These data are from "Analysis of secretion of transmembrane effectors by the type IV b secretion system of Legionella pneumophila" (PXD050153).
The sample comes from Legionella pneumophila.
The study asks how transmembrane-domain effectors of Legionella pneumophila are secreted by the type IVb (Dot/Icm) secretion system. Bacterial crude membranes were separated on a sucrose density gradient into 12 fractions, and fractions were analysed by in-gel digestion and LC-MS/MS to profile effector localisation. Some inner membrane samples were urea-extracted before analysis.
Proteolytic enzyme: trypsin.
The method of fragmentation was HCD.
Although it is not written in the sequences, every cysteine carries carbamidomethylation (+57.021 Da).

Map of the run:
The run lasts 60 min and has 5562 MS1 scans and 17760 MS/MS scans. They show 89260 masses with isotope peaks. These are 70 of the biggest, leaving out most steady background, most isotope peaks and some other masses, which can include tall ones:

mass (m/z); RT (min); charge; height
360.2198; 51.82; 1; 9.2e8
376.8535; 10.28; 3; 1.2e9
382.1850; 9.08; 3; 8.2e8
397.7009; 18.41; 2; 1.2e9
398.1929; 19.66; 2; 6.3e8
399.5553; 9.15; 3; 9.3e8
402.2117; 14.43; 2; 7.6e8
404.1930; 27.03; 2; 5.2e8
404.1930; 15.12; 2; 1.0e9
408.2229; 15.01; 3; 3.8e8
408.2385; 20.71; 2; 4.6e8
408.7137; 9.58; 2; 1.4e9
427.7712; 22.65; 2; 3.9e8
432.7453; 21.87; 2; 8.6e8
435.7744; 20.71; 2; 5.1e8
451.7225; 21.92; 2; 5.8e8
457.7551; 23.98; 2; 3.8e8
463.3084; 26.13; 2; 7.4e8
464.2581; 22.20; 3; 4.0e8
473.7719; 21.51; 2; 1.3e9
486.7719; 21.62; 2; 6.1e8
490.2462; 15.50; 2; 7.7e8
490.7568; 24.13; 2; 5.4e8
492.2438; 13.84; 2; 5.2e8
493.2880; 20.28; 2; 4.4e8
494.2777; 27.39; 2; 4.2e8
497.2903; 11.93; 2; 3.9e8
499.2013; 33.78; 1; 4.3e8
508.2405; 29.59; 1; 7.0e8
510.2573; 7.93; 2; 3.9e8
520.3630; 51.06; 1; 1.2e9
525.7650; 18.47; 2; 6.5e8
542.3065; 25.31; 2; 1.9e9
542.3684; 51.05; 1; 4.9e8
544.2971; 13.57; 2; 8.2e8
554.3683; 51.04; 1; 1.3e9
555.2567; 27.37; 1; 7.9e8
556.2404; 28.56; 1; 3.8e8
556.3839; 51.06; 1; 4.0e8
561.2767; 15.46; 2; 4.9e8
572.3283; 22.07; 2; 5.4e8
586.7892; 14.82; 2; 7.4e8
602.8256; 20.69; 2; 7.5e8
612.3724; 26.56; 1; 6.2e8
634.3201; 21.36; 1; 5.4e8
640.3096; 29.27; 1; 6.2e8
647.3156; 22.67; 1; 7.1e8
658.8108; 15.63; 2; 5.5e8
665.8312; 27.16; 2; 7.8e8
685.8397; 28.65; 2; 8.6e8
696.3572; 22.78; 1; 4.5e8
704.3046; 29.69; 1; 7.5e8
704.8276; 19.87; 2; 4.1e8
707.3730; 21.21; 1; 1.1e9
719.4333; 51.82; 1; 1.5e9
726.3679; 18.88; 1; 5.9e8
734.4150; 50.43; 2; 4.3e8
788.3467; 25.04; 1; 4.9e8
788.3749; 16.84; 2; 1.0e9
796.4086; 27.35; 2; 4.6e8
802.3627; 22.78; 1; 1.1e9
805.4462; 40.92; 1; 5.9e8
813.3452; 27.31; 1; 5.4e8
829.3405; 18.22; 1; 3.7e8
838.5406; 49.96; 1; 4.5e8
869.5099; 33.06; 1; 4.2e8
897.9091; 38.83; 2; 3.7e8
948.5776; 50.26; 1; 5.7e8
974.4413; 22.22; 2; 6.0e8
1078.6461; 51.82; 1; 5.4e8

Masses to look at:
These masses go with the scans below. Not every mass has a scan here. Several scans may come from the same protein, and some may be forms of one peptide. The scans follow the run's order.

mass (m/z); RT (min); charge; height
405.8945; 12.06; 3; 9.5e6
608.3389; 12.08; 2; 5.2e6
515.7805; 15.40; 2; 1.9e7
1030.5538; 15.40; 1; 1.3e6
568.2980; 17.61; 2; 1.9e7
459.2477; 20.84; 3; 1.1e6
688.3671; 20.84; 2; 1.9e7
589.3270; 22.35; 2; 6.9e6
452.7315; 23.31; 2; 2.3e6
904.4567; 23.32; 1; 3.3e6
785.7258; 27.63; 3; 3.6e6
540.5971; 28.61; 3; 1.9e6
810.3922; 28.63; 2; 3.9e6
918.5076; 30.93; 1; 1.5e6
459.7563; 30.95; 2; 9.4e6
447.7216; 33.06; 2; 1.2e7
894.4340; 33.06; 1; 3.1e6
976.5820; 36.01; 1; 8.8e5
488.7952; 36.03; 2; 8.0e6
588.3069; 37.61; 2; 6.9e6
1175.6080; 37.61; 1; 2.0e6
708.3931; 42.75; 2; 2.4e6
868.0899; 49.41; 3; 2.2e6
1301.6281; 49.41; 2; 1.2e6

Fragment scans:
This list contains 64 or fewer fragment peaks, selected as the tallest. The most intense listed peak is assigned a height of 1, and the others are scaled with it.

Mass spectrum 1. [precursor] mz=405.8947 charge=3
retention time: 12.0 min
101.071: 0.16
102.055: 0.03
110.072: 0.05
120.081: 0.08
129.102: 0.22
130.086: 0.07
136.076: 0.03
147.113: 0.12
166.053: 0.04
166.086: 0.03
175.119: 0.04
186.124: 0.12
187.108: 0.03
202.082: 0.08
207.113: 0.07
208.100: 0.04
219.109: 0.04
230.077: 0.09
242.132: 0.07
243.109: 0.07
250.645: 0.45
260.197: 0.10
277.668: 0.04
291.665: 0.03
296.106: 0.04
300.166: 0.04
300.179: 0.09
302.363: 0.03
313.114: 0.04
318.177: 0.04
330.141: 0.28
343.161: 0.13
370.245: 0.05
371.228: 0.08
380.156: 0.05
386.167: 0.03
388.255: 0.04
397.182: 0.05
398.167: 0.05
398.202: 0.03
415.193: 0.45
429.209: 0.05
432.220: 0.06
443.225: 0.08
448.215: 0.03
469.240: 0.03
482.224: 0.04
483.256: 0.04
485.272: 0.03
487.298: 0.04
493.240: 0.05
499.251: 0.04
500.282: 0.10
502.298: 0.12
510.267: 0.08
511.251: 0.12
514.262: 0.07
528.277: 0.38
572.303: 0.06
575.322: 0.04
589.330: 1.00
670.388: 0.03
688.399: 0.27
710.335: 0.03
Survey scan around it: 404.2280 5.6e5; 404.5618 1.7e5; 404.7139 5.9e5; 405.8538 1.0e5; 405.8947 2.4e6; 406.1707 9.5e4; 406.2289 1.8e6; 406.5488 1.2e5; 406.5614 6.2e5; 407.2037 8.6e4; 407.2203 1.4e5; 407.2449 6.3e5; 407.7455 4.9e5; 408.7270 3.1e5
Peak labels:
* 147.113 = y1
* 260.197 = y2
* 388.255 = y3
* 502.298 = y4
* 589.330 = y5
* 688.399 = y6
* 186.124 = b2
* 300.166 = b3
* 415.193 = b4
* 208.100 = b4^2
* 528.277 = b5
* 129.102 = y1-H2O
* 130.086 = y1-NH3
* 370.245 = y3-H2O
* 371.228 = y3-NH3
* 485.272 = y4-NH3
* 572.303 = y5-NH3
* 670.388 = y6-H2O
* 397.182 = b4-H2O
* 398.167 = b4-NH3
* 510.267 = b5-H2O
* 511.251 = b5-NH3
* 500.282 = a5
* 187.108 = int. VS
* 202.082 = int. SN
* 230.077 = int. ND
* 243.109 = int. NQ
* 330.141 = int. SNQ
* 343.161 = int. NDI
* 429.209 = int. VSNQ
* 443.225 = int. SNQI
* 101.071 = Imm-Q
Assignment: GKNDIVSNQIK, probability 0.99
Source protein: Efflux transporter outer membrane subunit (lprN, Q8RNR2)

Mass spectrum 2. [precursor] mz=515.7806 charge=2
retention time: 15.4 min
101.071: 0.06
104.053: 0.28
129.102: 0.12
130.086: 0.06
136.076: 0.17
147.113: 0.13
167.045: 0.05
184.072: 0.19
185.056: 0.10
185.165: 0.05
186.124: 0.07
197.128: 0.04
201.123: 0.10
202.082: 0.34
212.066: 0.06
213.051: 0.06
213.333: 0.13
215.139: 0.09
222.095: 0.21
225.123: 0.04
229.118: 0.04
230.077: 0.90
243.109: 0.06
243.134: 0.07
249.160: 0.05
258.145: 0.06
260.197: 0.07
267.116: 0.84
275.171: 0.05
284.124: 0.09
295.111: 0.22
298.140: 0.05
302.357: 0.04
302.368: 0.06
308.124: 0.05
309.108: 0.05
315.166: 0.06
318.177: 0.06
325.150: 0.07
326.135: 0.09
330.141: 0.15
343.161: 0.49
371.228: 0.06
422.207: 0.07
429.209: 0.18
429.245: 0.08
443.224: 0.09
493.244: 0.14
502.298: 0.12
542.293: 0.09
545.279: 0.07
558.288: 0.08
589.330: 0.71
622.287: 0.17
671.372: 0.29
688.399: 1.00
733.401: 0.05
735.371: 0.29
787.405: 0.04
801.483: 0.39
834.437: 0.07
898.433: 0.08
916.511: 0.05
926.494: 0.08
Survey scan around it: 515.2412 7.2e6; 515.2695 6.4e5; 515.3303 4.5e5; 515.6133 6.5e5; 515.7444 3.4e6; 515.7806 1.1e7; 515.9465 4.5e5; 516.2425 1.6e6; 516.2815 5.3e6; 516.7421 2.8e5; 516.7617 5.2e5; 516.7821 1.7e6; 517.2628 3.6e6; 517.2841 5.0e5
Against scan 1, this peptide measures about 185.12 Da lighter. Recurring here: scan 1's y1, y2, y4, y5 and y6. Shifted by that mass: scan 1's b4 to 230.077 (b2 here), b5 to 343.161 (b3 here).
Peak labels:
* 147.113 = y1
* 260.197 = y2
* 502.298 = y4
* 589.330 = y5
* 688.399 = y6
* 801.483 = y7
* 916.511 = y8
* 230.077 = b2
* 343.161 = b3
* 129.102 = y1-H2O
* 130.086 = y1-NH3
* 371.228 = y3-NH3
* 671.372 = y6-NH3
* 212.066 = b2-H2O
* 213.051 = b2-NH3
* 325.150 = b3-H2O
* 326.135 = b3-NH3
* 202.082 = a2
* 315.166 = a3
* 201.123 = int. DI-CO
* 229.118 = int. DI
* 243.109 = int. NQ
* 330.141 = int. SNQ
* 429.209 = int. VSNQ
* 443.224 = int. SNQI
* 101.071 = Imm-Q
Assignment: NDIVSNQIK, probability 0.99
Source protein: Efflux transporter outer membrane subunit (lprN, Q8RNR2)

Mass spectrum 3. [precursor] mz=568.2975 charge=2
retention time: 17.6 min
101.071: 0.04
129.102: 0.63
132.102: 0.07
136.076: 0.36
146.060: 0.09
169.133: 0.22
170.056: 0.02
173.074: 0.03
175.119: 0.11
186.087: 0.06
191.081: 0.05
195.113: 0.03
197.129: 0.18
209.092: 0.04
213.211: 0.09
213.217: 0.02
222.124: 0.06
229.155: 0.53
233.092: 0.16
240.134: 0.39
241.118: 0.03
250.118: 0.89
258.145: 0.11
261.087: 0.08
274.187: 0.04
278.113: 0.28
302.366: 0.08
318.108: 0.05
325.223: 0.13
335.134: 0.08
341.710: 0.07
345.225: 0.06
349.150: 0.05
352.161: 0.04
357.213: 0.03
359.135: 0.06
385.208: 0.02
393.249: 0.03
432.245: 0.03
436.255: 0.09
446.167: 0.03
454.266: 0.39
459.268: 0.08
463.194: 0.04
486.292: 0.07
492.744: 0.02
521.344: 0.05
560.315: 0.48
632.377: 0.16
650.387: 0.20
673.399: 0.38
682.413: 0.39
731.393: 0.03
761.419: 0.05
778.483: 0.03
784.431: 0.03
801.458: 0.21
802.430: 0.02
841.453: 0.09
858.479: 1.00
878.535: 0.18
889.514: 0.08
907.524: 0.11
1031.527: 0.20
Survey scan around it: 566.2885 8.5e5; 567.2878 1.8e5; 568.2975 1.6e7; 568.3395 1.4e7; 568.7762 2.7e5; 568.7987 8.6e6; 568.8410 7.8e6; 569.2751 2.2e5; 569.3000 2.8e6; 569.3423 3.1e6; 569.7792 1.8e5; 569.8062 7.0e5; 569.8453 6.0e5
Peak labels:
* 175.119 = y1
* 274.187 = y2
* 345.225 = y3
* 459.268 = y4
* 560.315 = y5
* 673.399 = y6
* 801.458 = y7
* 858.479 = y8
* 278.113 = b2
* 335.134 = b3
* 463.194 = b4
* 784.431 = y7-NH3
* 841.453 = y8-NH3
* 261.087 = b2-NH3
* 318.108 = b3-NH3
* 446.167 = b4-NH3
* 250.118 = a2
* 186.087 = int. GQ
* 349.150 = int. YGQ
* 101.071 = Imm-Q
* 136.076 = Imm-Y
Assignment: NYGQITNAVR, probability 0.99
Source protein: Efflux transporter outer membrane subunit (lprN, Q8RNR2)

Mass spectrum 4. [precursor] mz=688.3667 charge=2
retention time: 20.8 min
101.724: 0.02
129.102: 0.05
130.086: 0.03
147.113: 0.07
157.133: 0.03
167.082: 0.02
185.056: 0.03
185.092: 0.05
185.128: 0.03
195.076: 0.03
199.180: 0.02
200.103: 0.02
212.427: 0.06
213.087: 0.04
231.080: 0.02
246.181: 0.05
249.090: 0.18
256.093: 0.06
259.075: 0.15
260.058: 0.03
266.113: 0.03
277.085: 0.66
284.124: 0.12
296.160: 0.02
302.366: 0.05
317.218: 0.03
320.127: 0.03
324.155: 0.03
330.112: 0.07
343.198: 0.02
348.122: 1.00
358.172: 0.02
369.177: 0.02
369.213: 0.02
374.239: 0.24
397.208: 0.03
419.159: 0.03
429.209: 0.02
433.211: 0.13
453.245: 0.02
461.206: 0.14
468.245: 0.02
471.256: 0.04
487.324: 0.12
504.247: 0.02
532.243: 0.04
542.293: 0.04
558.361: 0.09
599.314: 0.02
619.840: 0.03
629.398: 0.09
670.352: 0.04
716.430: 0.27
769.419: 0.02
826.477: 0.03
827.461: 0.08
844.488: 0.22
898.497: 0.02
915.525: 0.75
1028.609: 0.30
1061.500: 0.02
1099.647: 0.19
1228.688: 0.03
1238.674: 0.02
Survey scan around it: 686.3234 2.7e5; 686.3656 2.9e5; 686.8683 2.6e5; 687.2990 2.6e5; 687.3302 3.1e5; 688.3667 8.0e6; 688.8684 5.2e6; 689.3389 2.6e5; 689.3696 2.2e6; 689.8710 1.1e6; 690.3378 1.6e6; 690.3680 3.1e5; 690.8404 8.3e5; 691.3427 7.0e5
Peak labels:
* 147.113 = y1
* 246.181 = y2
* 317.218 = y3
* 374.239 = y4
* 487.324 = y5
* 558.361 = y6
* 629.398 = y7
* 716.430 = y8
* 844.488 = y9
* 915.525 = y10
* 1028.609 = y11
* 1099.647 = y12
* 1228.688 = y13
* 277.085 = b2
* 348.122 = b3
* 461.206 = b4
* 532.243 = b5
* 129.102 = y1-H2O
* 130.086 = y1-NH3
* 826.477 = y9-H2O
* 827.461 = y9-NH3
* 898.497 = y10-NH3
* 213.087 = b2-CH4SO
* 259.075 = b2-H2O
* 284.124 = b3-CH4SO
* 330.112 = b3-H2O
* 397.208 = b4-CH4SO
* 468.245 = b5-CH4SO
* 249.090 = a2
* 320.127 = a3
* 433.211 = a4
* 504.247 = a5
* 157.133 = int. AI-CO
* 185.128 = int. AI
* 200.103 = int. AQ
* 343.198 = int. SAAI
* 358.172 = int. AQSA
Assignment: M[Oxidation]EAIAQSAAIGAVK, probability 0.99
Source protein: Efflux transporter outer membrane subunit (lprN, Q8RNR2)

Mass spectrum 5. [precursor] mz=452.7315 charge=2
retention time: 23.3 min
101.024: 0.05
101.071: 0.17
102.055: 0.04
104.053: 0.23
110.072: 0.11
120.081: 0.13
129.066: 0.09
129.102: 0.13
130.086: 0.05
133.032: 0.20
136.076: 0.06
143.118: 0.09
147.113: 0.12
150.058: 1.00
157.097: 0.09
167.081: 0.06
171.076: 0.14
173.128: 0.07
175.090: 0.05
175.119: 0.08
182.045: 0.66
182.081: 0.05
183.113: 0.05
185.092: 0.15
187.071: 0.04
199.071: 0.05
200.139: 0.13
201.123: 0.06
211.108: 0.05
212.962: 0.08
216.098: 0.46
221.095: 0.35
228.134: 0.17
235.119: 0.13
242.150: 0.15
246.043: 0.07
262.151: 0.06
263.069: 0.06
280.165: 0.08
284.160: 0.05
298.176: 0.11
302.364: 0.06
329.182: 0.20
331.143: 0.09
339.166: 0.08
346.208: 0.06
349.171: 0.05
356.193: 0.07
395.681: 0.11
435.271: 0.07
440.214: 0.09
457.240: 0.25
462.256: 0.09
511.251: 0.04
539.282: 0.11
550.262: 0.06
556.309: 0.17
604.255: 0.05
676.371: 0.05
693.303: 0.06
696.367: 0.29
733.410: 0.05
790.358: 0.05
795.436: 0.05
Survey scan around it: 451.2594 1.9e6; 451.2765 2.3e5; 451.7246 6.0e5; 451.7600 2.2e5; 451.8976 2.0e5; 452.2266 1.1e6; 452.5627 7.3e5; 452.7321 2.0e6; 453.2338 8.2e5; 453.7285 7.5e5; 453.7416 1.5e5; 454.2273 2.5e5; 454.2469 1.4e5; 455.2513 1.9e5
Peak labels:
* 150.058 = y1
* 221.095 = y2
* 216.098 = b2
* 329.182 = b3
* 457.240 = b4
* 556.309 = b5
* 331.143 = y3-H2O
* 199.071 = b2-NH3
* 440.214 = b4-NH3
* 539.282 = b5-NH3
* 356.193 = int. NIQ
* 101.071 = Imm-Q
* 104.053 = Imm-M
Assignment: TNIQVQAM, probability 0.99
Source protein: Efflux transporter outer membrane subunit (lprN, Q8RNR2)

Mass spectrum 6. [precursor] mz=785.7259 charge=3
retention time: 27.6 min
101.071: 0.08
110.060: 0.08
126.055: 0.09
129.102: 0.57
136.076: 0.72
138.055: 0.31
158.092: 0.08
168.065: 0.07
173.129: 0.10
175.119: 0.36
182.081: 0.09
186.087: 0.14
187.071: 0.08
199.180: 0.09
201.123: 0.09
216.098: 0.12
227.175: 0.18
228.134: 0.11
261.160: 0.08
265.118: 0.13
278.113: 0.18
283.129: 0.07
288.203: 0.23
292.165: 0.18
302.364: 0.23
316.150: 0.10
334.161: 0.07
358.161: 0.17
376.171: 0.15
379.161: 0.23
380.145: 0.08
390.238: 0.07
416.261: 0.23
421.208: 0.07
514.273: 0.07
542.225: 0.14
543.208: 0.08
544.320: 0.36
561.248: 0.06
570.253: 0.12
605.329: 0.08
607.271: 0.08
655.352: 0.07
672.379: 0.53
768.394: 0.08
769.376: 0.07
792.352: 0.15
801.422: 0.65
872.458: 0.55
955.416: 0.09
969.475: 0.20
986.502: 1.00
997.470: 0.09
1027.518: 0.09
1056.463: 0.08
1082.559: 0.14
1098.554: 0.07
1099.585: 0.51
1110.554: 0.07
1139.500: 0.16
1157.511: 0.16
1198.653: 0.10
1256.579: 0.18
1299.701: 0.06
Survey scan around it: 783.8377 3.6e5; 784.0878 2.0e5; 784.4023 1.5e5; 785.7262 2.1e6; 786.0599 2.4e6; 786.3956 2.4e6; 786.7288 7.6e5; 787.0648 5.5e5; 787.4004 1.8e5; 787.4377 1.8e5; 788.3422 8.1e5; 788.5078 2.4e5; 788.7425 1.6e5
Peak labels:
* 175.119 = y1
* 288.203 = y2
* 416.261 = y3
* 544.320 = y4
* 672.379 = y5
* 801.422 = y6
* 872.458 = y7
* 986.502 = y8
* 1099.585 = y9
* 1198.653 = y10
* 1299.701 = y11
* 292.165 = b2
* 421.208 = b3
* 607.271 = b5
* 792.352 = b7
* 955.416 = b8
* 1056.463 = b9
* 1157.511 = b10
* 1256.579 = b11
* 158.092 = y1-NH3
* 655.352 = y5-NH3
* 969.475 = y8-NH3
* 1082.559 = y9-NH3
* 1139.500 = b10-H2O
* 570.253 = b10-H2O^2
* 173.129 = int. TV-CO
* 186.087 = int. AN
* 187.071 = int. EG
* 201.123 = int. TV
* 228.134 = int. LN
* 265.118 = int. YT
* 278.113 = int. NY
* 379.161 = int. NYT
* 101.071 = Imm-Q
* 136.076 = Imm-Y
Assignment: YKEGEANYTTVLNAEQQQLR, probability 0.98
Source protein: Efflux transporter outer membrane subunit (lprN, Q8RNR2)

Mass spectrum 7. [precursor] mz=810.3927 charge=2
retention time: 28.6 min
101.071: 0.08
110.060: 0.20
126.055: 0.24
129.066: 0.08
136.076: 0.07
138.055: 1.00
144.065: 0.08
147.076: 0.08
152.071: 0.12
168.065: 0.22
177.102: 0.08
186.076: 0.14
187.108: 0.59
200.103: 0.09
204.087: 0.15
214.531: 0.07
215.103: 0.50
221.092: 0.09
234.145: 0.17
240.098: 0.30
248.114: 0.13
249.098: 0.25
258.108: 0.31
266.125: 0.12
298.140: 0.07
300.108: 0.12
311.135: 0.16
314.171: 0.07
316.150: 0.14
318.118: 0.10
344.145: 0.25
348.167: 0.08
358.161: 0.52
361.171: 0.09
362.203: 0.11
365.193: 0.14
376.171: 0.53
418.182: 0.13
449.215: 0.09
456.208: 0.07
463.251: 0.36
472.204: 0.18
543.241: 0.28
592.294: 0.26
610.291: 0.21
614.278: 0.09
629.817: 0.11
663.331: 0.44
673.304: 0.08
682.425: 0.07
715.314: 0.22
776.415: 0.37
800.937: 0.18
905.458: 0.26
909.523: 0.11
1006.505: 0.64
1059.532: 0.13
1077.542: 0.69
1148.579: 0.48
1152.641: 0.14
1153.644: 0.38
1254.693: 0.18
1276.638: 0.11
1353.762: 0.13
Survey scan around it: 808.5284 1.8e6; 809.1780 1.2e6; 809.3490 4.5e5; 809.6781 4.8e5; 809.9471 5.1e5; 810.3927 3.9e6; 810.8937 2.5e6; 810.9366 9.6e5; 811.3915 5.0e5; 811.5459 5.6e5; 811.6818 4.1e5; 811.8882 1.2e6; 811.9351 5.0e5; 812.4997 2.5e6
Peak labels:
* 234.145 = y2
* 362.203 = y3
* 463.251 = y4
* 592.294 = y5
* 663.331 = y6
* 776.415 = y7
* 905.458 = y8
* 1006.505 = y9
* 1077.542 = y10
* 1148.579 = y11
* 1276.638 = y12
* 215.103 = b2
* 344.145 = b3
* 472.204 = b4
* 543.241 = b5
* 614.278 = b6
* 1059.532 = y10-H2O
* 629.817 = y12-H2O^2
* 187.108 = a2
* 316.150 = a3
* 200.103 = int. QA
* 240.098 = int. EQ-H2O
* 258.108 = int. EQ
* 314.171 = int. ELA
* 101.071 = Imm-Q
Assignment: DVEQAATELAETQSK, probability 0.99
Source protein: Efflux transporter outer membrane subunit (lprN, Q8RNR2)

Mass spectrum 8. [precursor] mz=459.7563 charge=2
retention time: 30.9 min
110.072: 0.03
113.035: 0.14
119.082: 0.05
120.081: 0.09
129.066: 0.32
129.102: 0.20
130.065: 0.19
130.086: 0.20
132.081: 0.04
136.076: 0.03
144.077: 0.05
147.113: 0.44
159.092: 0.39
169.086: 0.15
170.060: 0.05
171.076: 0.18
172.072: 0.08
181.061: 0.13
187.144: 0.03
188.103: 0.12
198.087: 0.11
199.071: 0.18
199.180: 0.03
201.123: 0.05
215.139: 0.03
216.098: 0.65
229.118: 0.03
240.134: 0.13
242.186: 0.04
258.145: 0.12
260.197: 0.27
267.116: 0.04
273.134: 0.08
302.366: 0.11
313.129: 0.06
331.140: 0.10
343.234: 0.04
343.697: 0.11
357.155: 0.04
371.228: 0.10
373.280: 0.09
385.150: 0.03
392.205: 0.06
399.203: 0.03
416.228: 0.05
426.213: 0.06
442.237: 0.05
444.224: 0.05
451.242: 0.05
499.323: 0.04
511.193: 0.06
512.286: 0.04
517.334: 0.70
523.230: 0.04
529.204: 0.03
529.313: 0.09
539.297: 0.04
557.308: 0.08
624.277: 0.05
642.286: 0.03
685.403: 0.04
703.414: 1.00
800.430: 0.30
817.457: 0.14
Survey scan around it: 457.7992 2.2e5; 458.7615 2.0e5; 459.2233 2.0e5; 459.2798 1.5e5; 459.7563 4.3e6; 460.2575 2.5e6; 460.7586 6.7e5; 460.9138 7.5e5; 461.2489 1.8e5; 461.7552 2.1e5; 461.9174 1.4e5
Peak labels:
* 147.113 = y1
* 260.197 = y2
* 373.280 = y3
* 517.334 = y5
* 703.414 = y6
* 817.457 = y7
* 216.098 = b2
* 129.102 = y1-H2O
* 130.086 = y1-NH3
* 242.186 = y2-H2O
* 499.323 = y5-H2O
* 685.403 = y6-H2O
* 343.697 = y6-NH3^2
* 800.430 = y7-NH3
* 198.087 = b2-H2O
* 199.071 = b2-NH3
* 385.150 = b3-NH3
* 529.204 = b5-NH3
* 642.286 = b6-NH3
* 188.103 = a2
* 451.242 = precursor-NH3^2
* 201.123 = int. SL
* 240.134 = int. GSL-H2O
* 258.145 = int. GSL
* 313.129 = int. WGS-H2O
* 331.140 = int. WGS
* 371.228 = int. GSLL
* 444.224 = int. WGSL
* 159.092 = Imm-W
Assignment: TNWGSLLK, probability 0.99
Source protein: Efflux transporter outer membrane subunit (lprN, Q8RNR2)

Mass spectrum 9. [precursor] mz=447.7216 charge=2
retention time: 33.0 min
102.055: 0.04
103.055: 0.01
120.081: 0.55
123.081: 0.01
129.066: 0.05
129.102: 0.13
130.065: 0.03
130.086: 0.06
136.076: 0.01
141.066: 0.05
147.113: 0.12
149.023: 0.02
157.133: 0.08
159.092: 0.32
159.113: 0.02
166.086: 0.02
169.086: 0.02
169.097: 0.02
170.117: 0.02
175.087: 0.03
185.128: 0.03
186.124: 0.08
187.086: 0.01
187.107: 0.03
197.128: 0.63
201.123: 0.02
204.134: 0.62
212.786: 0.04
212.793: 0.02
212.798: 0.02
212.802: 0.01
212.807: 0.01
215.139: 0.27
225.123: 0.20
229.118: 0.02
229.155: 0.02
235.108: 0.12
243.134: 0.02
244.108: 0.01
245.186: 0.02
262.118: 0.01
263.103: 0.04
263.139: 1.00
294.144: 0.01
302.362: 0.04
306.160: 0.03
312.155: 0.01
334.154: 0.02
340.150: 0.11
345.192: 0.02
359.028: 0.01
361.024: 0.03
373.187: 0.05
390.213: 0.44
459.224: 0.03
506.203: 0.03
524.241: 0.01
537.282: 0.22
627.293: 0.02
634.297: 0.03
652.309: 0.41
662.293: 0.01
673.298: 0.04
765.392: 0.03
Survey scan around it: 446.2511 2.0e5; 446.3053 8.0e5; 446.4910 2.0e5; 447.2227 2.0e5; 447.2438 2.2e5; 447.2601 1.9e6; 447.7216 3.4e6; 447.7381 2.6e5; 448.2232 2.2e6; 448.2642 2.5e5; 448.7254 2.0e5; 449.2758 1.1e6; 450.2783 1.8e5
Peak labels:
* 147.113 = y1
* 204.134 = y2
* 390.213 = y3
* 537.282 = y4
* 652.309 = y5
* 765.392 = y6
* 243.134 = b2
* 129.102 = y1-H2O
* 130.086 = y1-NH3
* 186.124 = y2-H2O
* 187.107 = y2-NH3
* 373.187 = y3-NH3
* 634.297 = y5-H2O
* 225.123 = b2-H2O
* 340.150 = b3-H2O
* 673.298 = b5-H2O
* 102.055 = a1
* 215.139 = a2
* 201.123 = int. LD-CO
* 229.118 = int. LD
* 235.108 = int. DF-CO
* 244.108 = int. WG
* 263.103 = int. DF
* 306.160 = int. FW-CO
* 334.154 = int. FW
* 506.203 = int. DFWG
* 120.081 = Imm-F
* 159.092 = Imm-W
Assignment: ELDFWGK, probability 0.99
Source protein: Efflux transporter outer membrane subunit (lprN, Q8RNR2)

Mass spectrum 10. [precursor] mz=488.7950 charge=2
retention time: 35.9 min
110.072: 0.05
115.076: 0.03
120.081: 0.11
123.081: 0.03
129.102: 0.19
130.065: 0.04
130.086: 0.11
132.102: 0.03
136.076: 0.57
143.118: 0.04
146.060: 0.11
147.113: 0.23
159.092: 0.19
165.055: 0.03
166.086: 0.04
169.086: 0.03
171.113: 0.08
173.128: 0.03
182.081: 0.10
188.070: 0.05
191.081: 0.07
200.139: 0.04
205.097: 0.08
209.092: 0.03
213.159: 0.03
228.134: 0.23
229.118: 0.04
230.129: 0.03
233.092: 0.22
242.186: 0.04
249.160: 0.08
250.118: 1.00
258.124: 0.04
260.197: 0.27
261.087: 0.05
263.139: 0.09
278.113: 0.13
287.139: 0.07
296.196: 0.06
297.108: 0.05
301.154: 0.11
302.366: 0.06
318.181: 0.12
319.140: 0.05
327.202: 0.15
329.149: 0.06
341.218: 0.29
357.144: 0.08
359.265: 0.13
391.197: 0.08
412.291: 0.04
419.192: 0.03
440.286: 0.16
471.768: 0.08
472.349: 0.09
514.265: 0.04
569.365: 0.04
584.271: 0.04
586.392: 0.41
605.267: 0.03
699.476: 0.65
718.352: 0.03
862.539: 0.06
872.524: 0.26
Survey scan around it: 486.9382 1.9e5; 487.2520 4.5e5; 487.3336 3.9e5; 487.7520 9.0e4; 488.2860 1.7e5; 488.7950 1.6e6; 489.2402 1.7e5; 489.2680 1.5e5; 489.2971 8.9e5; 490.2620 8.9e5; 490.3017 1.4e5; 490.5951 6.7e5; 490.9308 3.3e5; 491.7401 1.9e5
Peak labels:
* 147.113 = y1
* 260.197 = y2
* 359.265 = y3
* 472.349 = y4
* 586.392 = y5
* 699.476 = y6
* 862.539 = y7
* 278.113 = b2
* 391.197 = b3
* 129.102 = y1-H2O
* 130.086 = y1-NH3
* 242.186 = y2-H2O
* 569.365 = y5-NH3
* 261.087 = b2-NH3
* 250.118 = a2
* 200.139 = int. LN-CO
* 213.159 = int. LV
* 228.134 = int. LN
* 327.202 = int. NLV
* 341.218 = int. LNL
* 440.286 = int. LNLV
* 136.076 = Imm-Y
Assignment: NYLNLVLK, probability 0.99
Source protein: Efflux transporter outer membrane subunit (lprN, Q8RNR2)

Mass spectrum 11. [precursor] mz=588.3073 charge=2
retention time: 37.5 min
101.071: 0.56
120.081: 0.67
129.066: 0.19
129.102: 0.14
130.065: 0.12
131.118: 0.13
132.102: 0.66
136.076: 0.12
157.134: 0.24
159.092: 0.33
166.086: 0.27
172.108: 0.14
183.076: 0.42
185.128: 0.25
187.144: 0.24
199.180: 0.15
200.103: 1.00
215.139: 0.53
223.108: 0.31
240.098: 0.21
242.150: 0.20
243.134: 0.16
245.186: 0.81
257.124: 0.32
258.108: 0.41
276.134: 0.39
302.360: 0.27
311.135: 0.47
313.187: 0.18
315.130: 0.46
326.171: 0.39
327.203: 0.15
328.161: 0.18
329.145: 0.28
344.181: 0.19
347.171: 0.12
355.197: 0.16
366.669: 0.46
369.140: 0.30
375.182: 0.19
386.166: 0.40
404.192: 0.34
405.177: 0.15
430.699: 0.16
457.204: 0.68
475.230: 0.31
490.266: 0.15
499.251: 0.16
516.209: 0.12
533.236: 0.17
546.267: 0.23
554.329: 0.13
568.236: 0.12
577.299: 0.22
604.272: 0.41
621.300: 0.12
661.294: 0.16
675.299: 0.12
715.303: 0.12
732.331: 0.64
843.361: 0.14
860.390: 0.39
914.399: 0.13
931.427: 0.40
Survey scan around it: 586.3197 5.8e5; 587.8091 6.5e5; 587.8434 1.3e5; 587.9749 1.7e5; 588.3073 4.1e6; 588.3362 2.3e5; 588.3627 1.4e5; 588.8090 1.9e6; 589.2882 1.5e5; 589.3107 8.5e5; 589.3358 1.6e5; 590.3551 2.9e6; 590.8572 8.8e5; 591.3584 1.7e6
Peak labels:
* 132.102 = y1
* 245.186 = y2
* 200.103 = b2
* 315.130 = b3
* 386.166 = b4
* 457.204 = b5
* 604.272 = b6
* 732.331 = b7
* 860.390 = b8
* 931.427 = b9
* 183.076 = b2-NH3
* 369.140 = b4-NH3
* 715.303 = b7-NH3
* 843.361 = b8-NH3
* 914.399 = b9-NH3
* 172.108 = a2
* 157.134 = int. AL-CO
* 185.128 = int. AL
* 257.124 = int. QQ
* 258.108 = int. DAA
* 276.134 = int. FQ
* 313.187 = int. QAL
* 328.161 = int. QQA
* 347.171 = int. AFQ
* 404.192 = int. FQQ
* 405.177 = int. DAAF
* 475.230 = int. AFQQ
* 101.071 = Imm-Q
* 120.081 = Imm-F
Assignment: AQDAAFQQALL, probability 0.99
Source protein: Efflux transporter outer membrane subunit (lprN, Q8RNR2)

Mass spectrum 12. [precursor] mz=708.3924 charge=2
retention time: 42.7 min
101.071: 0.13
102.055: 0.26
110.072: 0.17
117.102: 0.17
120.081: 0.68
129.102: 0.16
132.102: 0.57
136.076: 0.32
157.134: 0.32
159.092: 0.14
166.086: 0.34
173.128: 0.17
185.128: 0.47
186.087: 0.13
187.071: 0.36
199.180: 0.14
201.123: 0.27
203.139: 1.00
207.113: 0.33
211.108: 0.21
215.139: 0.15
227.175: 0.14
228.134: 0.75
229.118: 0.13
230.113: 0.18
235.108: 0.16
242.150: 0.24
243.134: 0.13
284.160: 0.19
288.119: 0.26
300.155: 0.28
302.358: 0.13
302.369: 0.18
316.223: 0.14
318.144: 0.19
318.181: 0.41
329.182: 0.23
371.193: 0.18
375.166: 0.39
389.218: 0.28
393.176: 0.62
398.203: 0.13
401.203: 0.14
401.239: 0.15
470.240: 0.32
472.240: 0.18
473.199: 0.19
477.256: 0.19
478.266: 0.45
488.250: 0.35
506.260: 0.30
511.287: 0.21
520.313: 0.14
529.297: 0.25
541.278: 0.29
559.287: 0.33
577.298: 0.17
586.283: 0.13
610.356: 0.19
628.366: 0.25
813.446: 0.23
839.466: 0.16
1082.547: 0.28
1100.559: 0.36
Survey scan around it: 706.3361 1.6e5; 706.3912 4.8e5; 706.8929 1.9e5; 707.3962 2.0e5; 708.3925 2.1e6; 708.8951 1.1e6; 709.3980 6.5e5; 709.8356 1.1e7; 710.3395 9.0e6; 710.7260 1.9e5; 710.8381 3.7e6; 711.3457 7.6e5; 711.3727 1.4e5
Peak labels:
* 132.102 = y1
* 203.139 = y2
* 316.223 = y3
* 228.134 = b2
* 329.182 = b3
* 529.297 = b5
* 628.366 = b6
* 813.446 = b8
* 1100.559 = b11
* 185.128 = y2-H2O
* 211.108 = b2-NH3
* 398.203 = b4-H2O
* 511.287 = b5-H2O
* 610.356 = b6-H2O
* 1082.547 = b11-H2O
* 230.113 = int. ATG
* 288.119 = int. TGE
* 300.155 = int. GEL
* 371.193 = int. GELA
* 401.203 = int. TGEL
* 401.239 = int. TSLV
* 101.071 = Imm-Q
* 102.055 = Imm-E
Assignment: VQTSLVNATGELAL, probability 0.99
Source protein: Efflux transporter outer membrane subunit (lprN, Q8RNR2)

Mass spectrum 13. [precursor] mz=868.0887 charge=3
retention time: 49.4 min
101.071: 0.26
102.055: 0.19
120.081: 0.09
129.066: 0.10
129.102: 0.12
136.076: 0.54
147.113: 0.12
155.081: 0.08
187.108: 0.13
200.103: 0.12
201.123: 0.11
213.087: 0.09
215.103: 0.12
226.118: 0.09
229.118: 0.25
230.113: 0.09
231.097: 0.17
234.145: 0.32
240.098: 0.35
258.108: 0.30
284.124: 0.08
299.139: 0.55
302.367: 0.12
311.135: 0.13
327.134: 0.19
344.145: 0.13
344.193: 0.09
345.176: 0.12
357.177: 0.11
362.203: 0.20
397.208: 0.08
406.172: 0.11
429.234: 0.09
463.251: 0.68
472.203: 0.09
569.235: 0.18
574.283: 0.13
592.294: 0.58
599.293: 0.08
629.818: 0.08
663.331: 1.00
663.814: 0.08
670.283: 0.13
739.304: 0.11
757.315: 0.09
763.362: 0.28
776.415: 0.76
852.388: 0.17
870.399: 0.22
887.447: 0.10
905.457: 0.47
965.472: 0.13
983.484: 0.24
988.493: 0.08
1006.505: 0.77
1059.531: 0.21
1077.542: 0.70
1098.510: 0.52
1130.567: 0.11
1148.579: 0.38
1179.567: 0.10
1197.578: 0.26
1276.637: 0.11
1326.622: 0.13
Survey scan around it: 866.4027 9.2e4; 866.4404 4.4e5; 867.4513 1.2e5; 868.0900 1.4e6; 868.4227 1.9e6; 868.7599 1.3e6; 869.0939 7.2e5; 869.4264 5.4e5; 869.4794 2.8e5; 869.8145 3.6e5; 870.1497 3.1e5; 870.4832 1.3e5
Compared with scan 7, the neutral mass is about 982.47 Da heavier. The peaks in common include scan 7's y5, y6, y7, y8, y9, y10, y11 and y12. Shifted by that mass: that scan's b2 to 1197.578 (b11 here), b3 to 1326.622 (b12 here).
Peak labels:
* 147.113 = y1
* 234.145 = y2
* 362.203 = y3
* 463.251 = y4
* 592.294 = y5
* 663.331 = y6
* 776.415 = y7
* 905.457 = y8
* 1006.505 = y9
* 1077.542 = y10
* 1148.579 = y11
* 1276.637 = y12
* 327.134 = b2
* 569.235 = b5
* 670.283 = b6
* 757.315 = b7
* 870.399 = b8
* 983.484 = b9
* 1098.510 = b10
* 1197.578 = b11
* 1326.622 = b12
* 129.102 = y1-H2O
* 344.193 = y3-H2O
* 345.176 = y3-NH3
* 574.283 = y5-H2O
* 887.447 = y8-H2O
* 988.493 = y9-H2O
* 1059.531 = y10-H2O
* 1130.567 = y11-H2O
* 629.818 = y12-H2O^2
* 739.304 = b7-H2O
* 852.388 = b8-H2O
* 965.472 = b9-H2O
* 1179.567 = b11-H2O
* 299.139 = a2
* 187.108 = int. DV-CO
* 200.103 = int. QA
* 201.123 = int. SL
* 213.087 = int. TE-H2O
* 215.103 = int. DV
* 229.118 = int. LD
* 230.113 = int. QT
* 231.097 = int. TE
* 240.098 = int. EQ-H2O
* 258.108 = int. EQ
* 344.145 = int. DVE
* 357.177 = int. VEQ
* 406.172 = int. YGGQ
* 429.234 = int. SLLD
* 472.203 = int. DVEQ
* 101.071 = Imm-Q
* 102.055 = Imm-E
* 136.076 = Imm-Y
Assignment: YYGGQTSLLDVEQAATELAETQSK, probability 0.99
Source protein: Efflux transporter outer membrane subunit (lprN, Q8RNR2)

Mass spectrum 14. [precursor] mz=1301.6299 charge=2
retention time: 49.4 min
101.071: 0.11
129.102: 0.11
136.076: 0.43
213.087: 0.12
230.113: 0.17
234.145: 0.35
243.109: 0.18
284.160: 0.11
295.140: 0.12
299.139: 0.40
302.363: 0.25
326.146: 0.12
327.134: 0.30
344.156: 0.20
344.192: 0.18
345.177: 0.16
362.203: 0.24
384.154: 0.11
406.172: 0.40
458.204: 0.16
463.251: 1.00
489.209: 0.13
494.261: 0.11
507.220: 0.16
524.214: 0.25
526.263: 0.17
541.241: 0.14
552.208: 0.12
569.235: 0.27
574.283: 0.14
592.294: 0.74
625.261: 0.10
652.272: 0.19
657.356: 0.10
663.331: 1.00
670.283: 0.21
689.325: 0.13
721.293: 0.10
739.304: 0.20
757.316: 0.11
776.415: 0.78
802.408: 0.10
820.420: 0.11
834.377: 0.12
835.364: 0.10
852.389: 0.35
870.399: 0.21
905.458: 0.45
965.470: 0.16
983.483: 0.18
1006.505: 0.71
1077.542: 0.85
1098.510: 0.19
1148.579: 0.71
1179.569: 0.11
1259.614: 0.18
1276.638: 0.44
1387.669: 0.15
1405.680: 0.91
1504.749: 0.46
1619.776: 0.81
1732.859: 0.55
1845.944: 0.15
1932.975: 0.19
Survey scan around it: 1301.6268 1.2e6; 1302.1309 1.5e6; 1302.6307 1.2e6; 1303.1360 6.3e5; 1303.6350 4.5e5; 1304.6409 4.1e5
Same neutral mass as scan 13, at another charge and at about the same time. The peaks in common include scan 13's y5, y6, y7, y8, y9, y10, y11 and y12.
Peak labels:
* 234.145 = y2
* 362.203 = y3
* 463.251 = y4
* 592.294 = y5
* 663.331 = y6
* 776.415 = y7
* 905.458 = y8
* 1006.505 = y9
* 1077.542 = y10
* 1148.579 = y11
* 1276.638 = y12
* 1405.680 = y13
* 1504.749 = y14
* 1619.776 = y15
* 1732.859 = y16
* 1845.944 = y17
* 1932.975 = y18
* 327.134 = b2
* 384.154 = b3
* 569.235 = b5
* 670.283 = b6
* 757.316 = b7
* 870.399 = b8
* 983.483 = b9
* 1098.510 = b10
* 129.102 = y1-H2O
* 344.192 = y3-H2O
* 345.177 = y3-NH3
* 574.283 = y5-H2O
* 1259.614 = y12-NH3
* 1387.669 = y13-H2O
* 552.208 = b5-NH3
* 652.272 = b6-H2O
* 739.304 = b7-H2O
* 852.389 = b8-H2O
* 965.470 = b9-H2O
* 1179.569 = b11-H2O
* 299.139 = a2
* 541.241 = a5
* 230.113 = int. QT
* 243.109 = int. GGQ
* 344.156 = int. GGQT
* 406.172 = int. YGGQ
* 101.071 = Imm-Q
* 136.076 = Imm-Y
Assignment: YYGGQTSLLDVEQAATELAETQSK, probability 0.99
Source protein: Efflux transporter outer membrane subunit (lprN, Q8RNR2)

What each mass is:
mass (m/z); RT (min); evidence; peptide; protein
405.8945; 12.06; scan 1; GKNDIVSNQIK; lprN
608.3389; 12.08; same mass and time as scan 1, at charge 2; GKNDIVSNQIK; lprN
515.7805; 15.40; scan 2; NDIVSNQIK; lprN
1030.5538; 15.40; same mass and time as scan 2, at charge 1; NDIVSNQIK; lprN
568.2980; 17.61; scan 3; NYGQITNAVR; lprN
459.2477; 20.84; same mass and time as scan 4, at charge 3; M[Oxidation]EAIAQSAAIGAVK; lprN
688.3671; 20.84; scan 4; M[Oxidation]EAIAQSAAIGAVK; lprN
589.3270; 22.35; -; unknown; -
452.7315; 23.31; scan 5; TNIQVQAM; lprN
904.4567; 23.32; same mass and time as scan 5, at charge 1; TNIQVQAM; lprN
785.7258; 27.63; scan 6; YKEGEANYTTVLNAEQQQLR; lprN
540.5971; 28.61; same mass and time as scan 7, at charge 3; DVEQAATELAETQSK; lprN
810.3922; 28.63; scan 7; DVEQAATELAETQSK; lprN
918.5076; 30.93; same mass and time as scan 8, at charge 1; TNWGSLLK; lprN
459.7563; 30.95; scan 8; TNWGSLLK; lprN
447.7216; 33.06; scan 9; ELDFWGK; lprN
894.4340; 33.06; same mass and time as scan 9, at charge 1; ELDFWGK; lprN
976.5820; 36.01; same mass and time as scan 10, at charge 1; NYLNLVLK; lprN
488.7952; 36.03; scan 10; NYLNLVLK; lprN
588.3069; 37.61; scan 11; AQDAAFQQALL; lprN
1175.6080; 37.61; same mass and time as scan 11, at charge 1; AQDAAFQQALL; lprN
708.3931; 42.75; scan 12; VQTSLVNATGELAL; lprN
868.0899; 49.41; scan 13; YYGGQTSLLDVEQAATELAETQSK; lprN
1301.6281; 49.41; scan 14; YYGGQTSLLDVEQAATELAETQSK; lprN

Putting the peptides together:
- Scans 1, 2, 3, 4, 5, 6, 7, 8, 9, 10, 11, 12, 13 and 14: 13 peptides of Efflux transporter outer membrane subunit (lprN, Q8RNR2). These scans cover residues 138-144, 193-200, 209-232, 295-308, 356-384, 424-457, 474-484 and 491-498 of its 520 residues.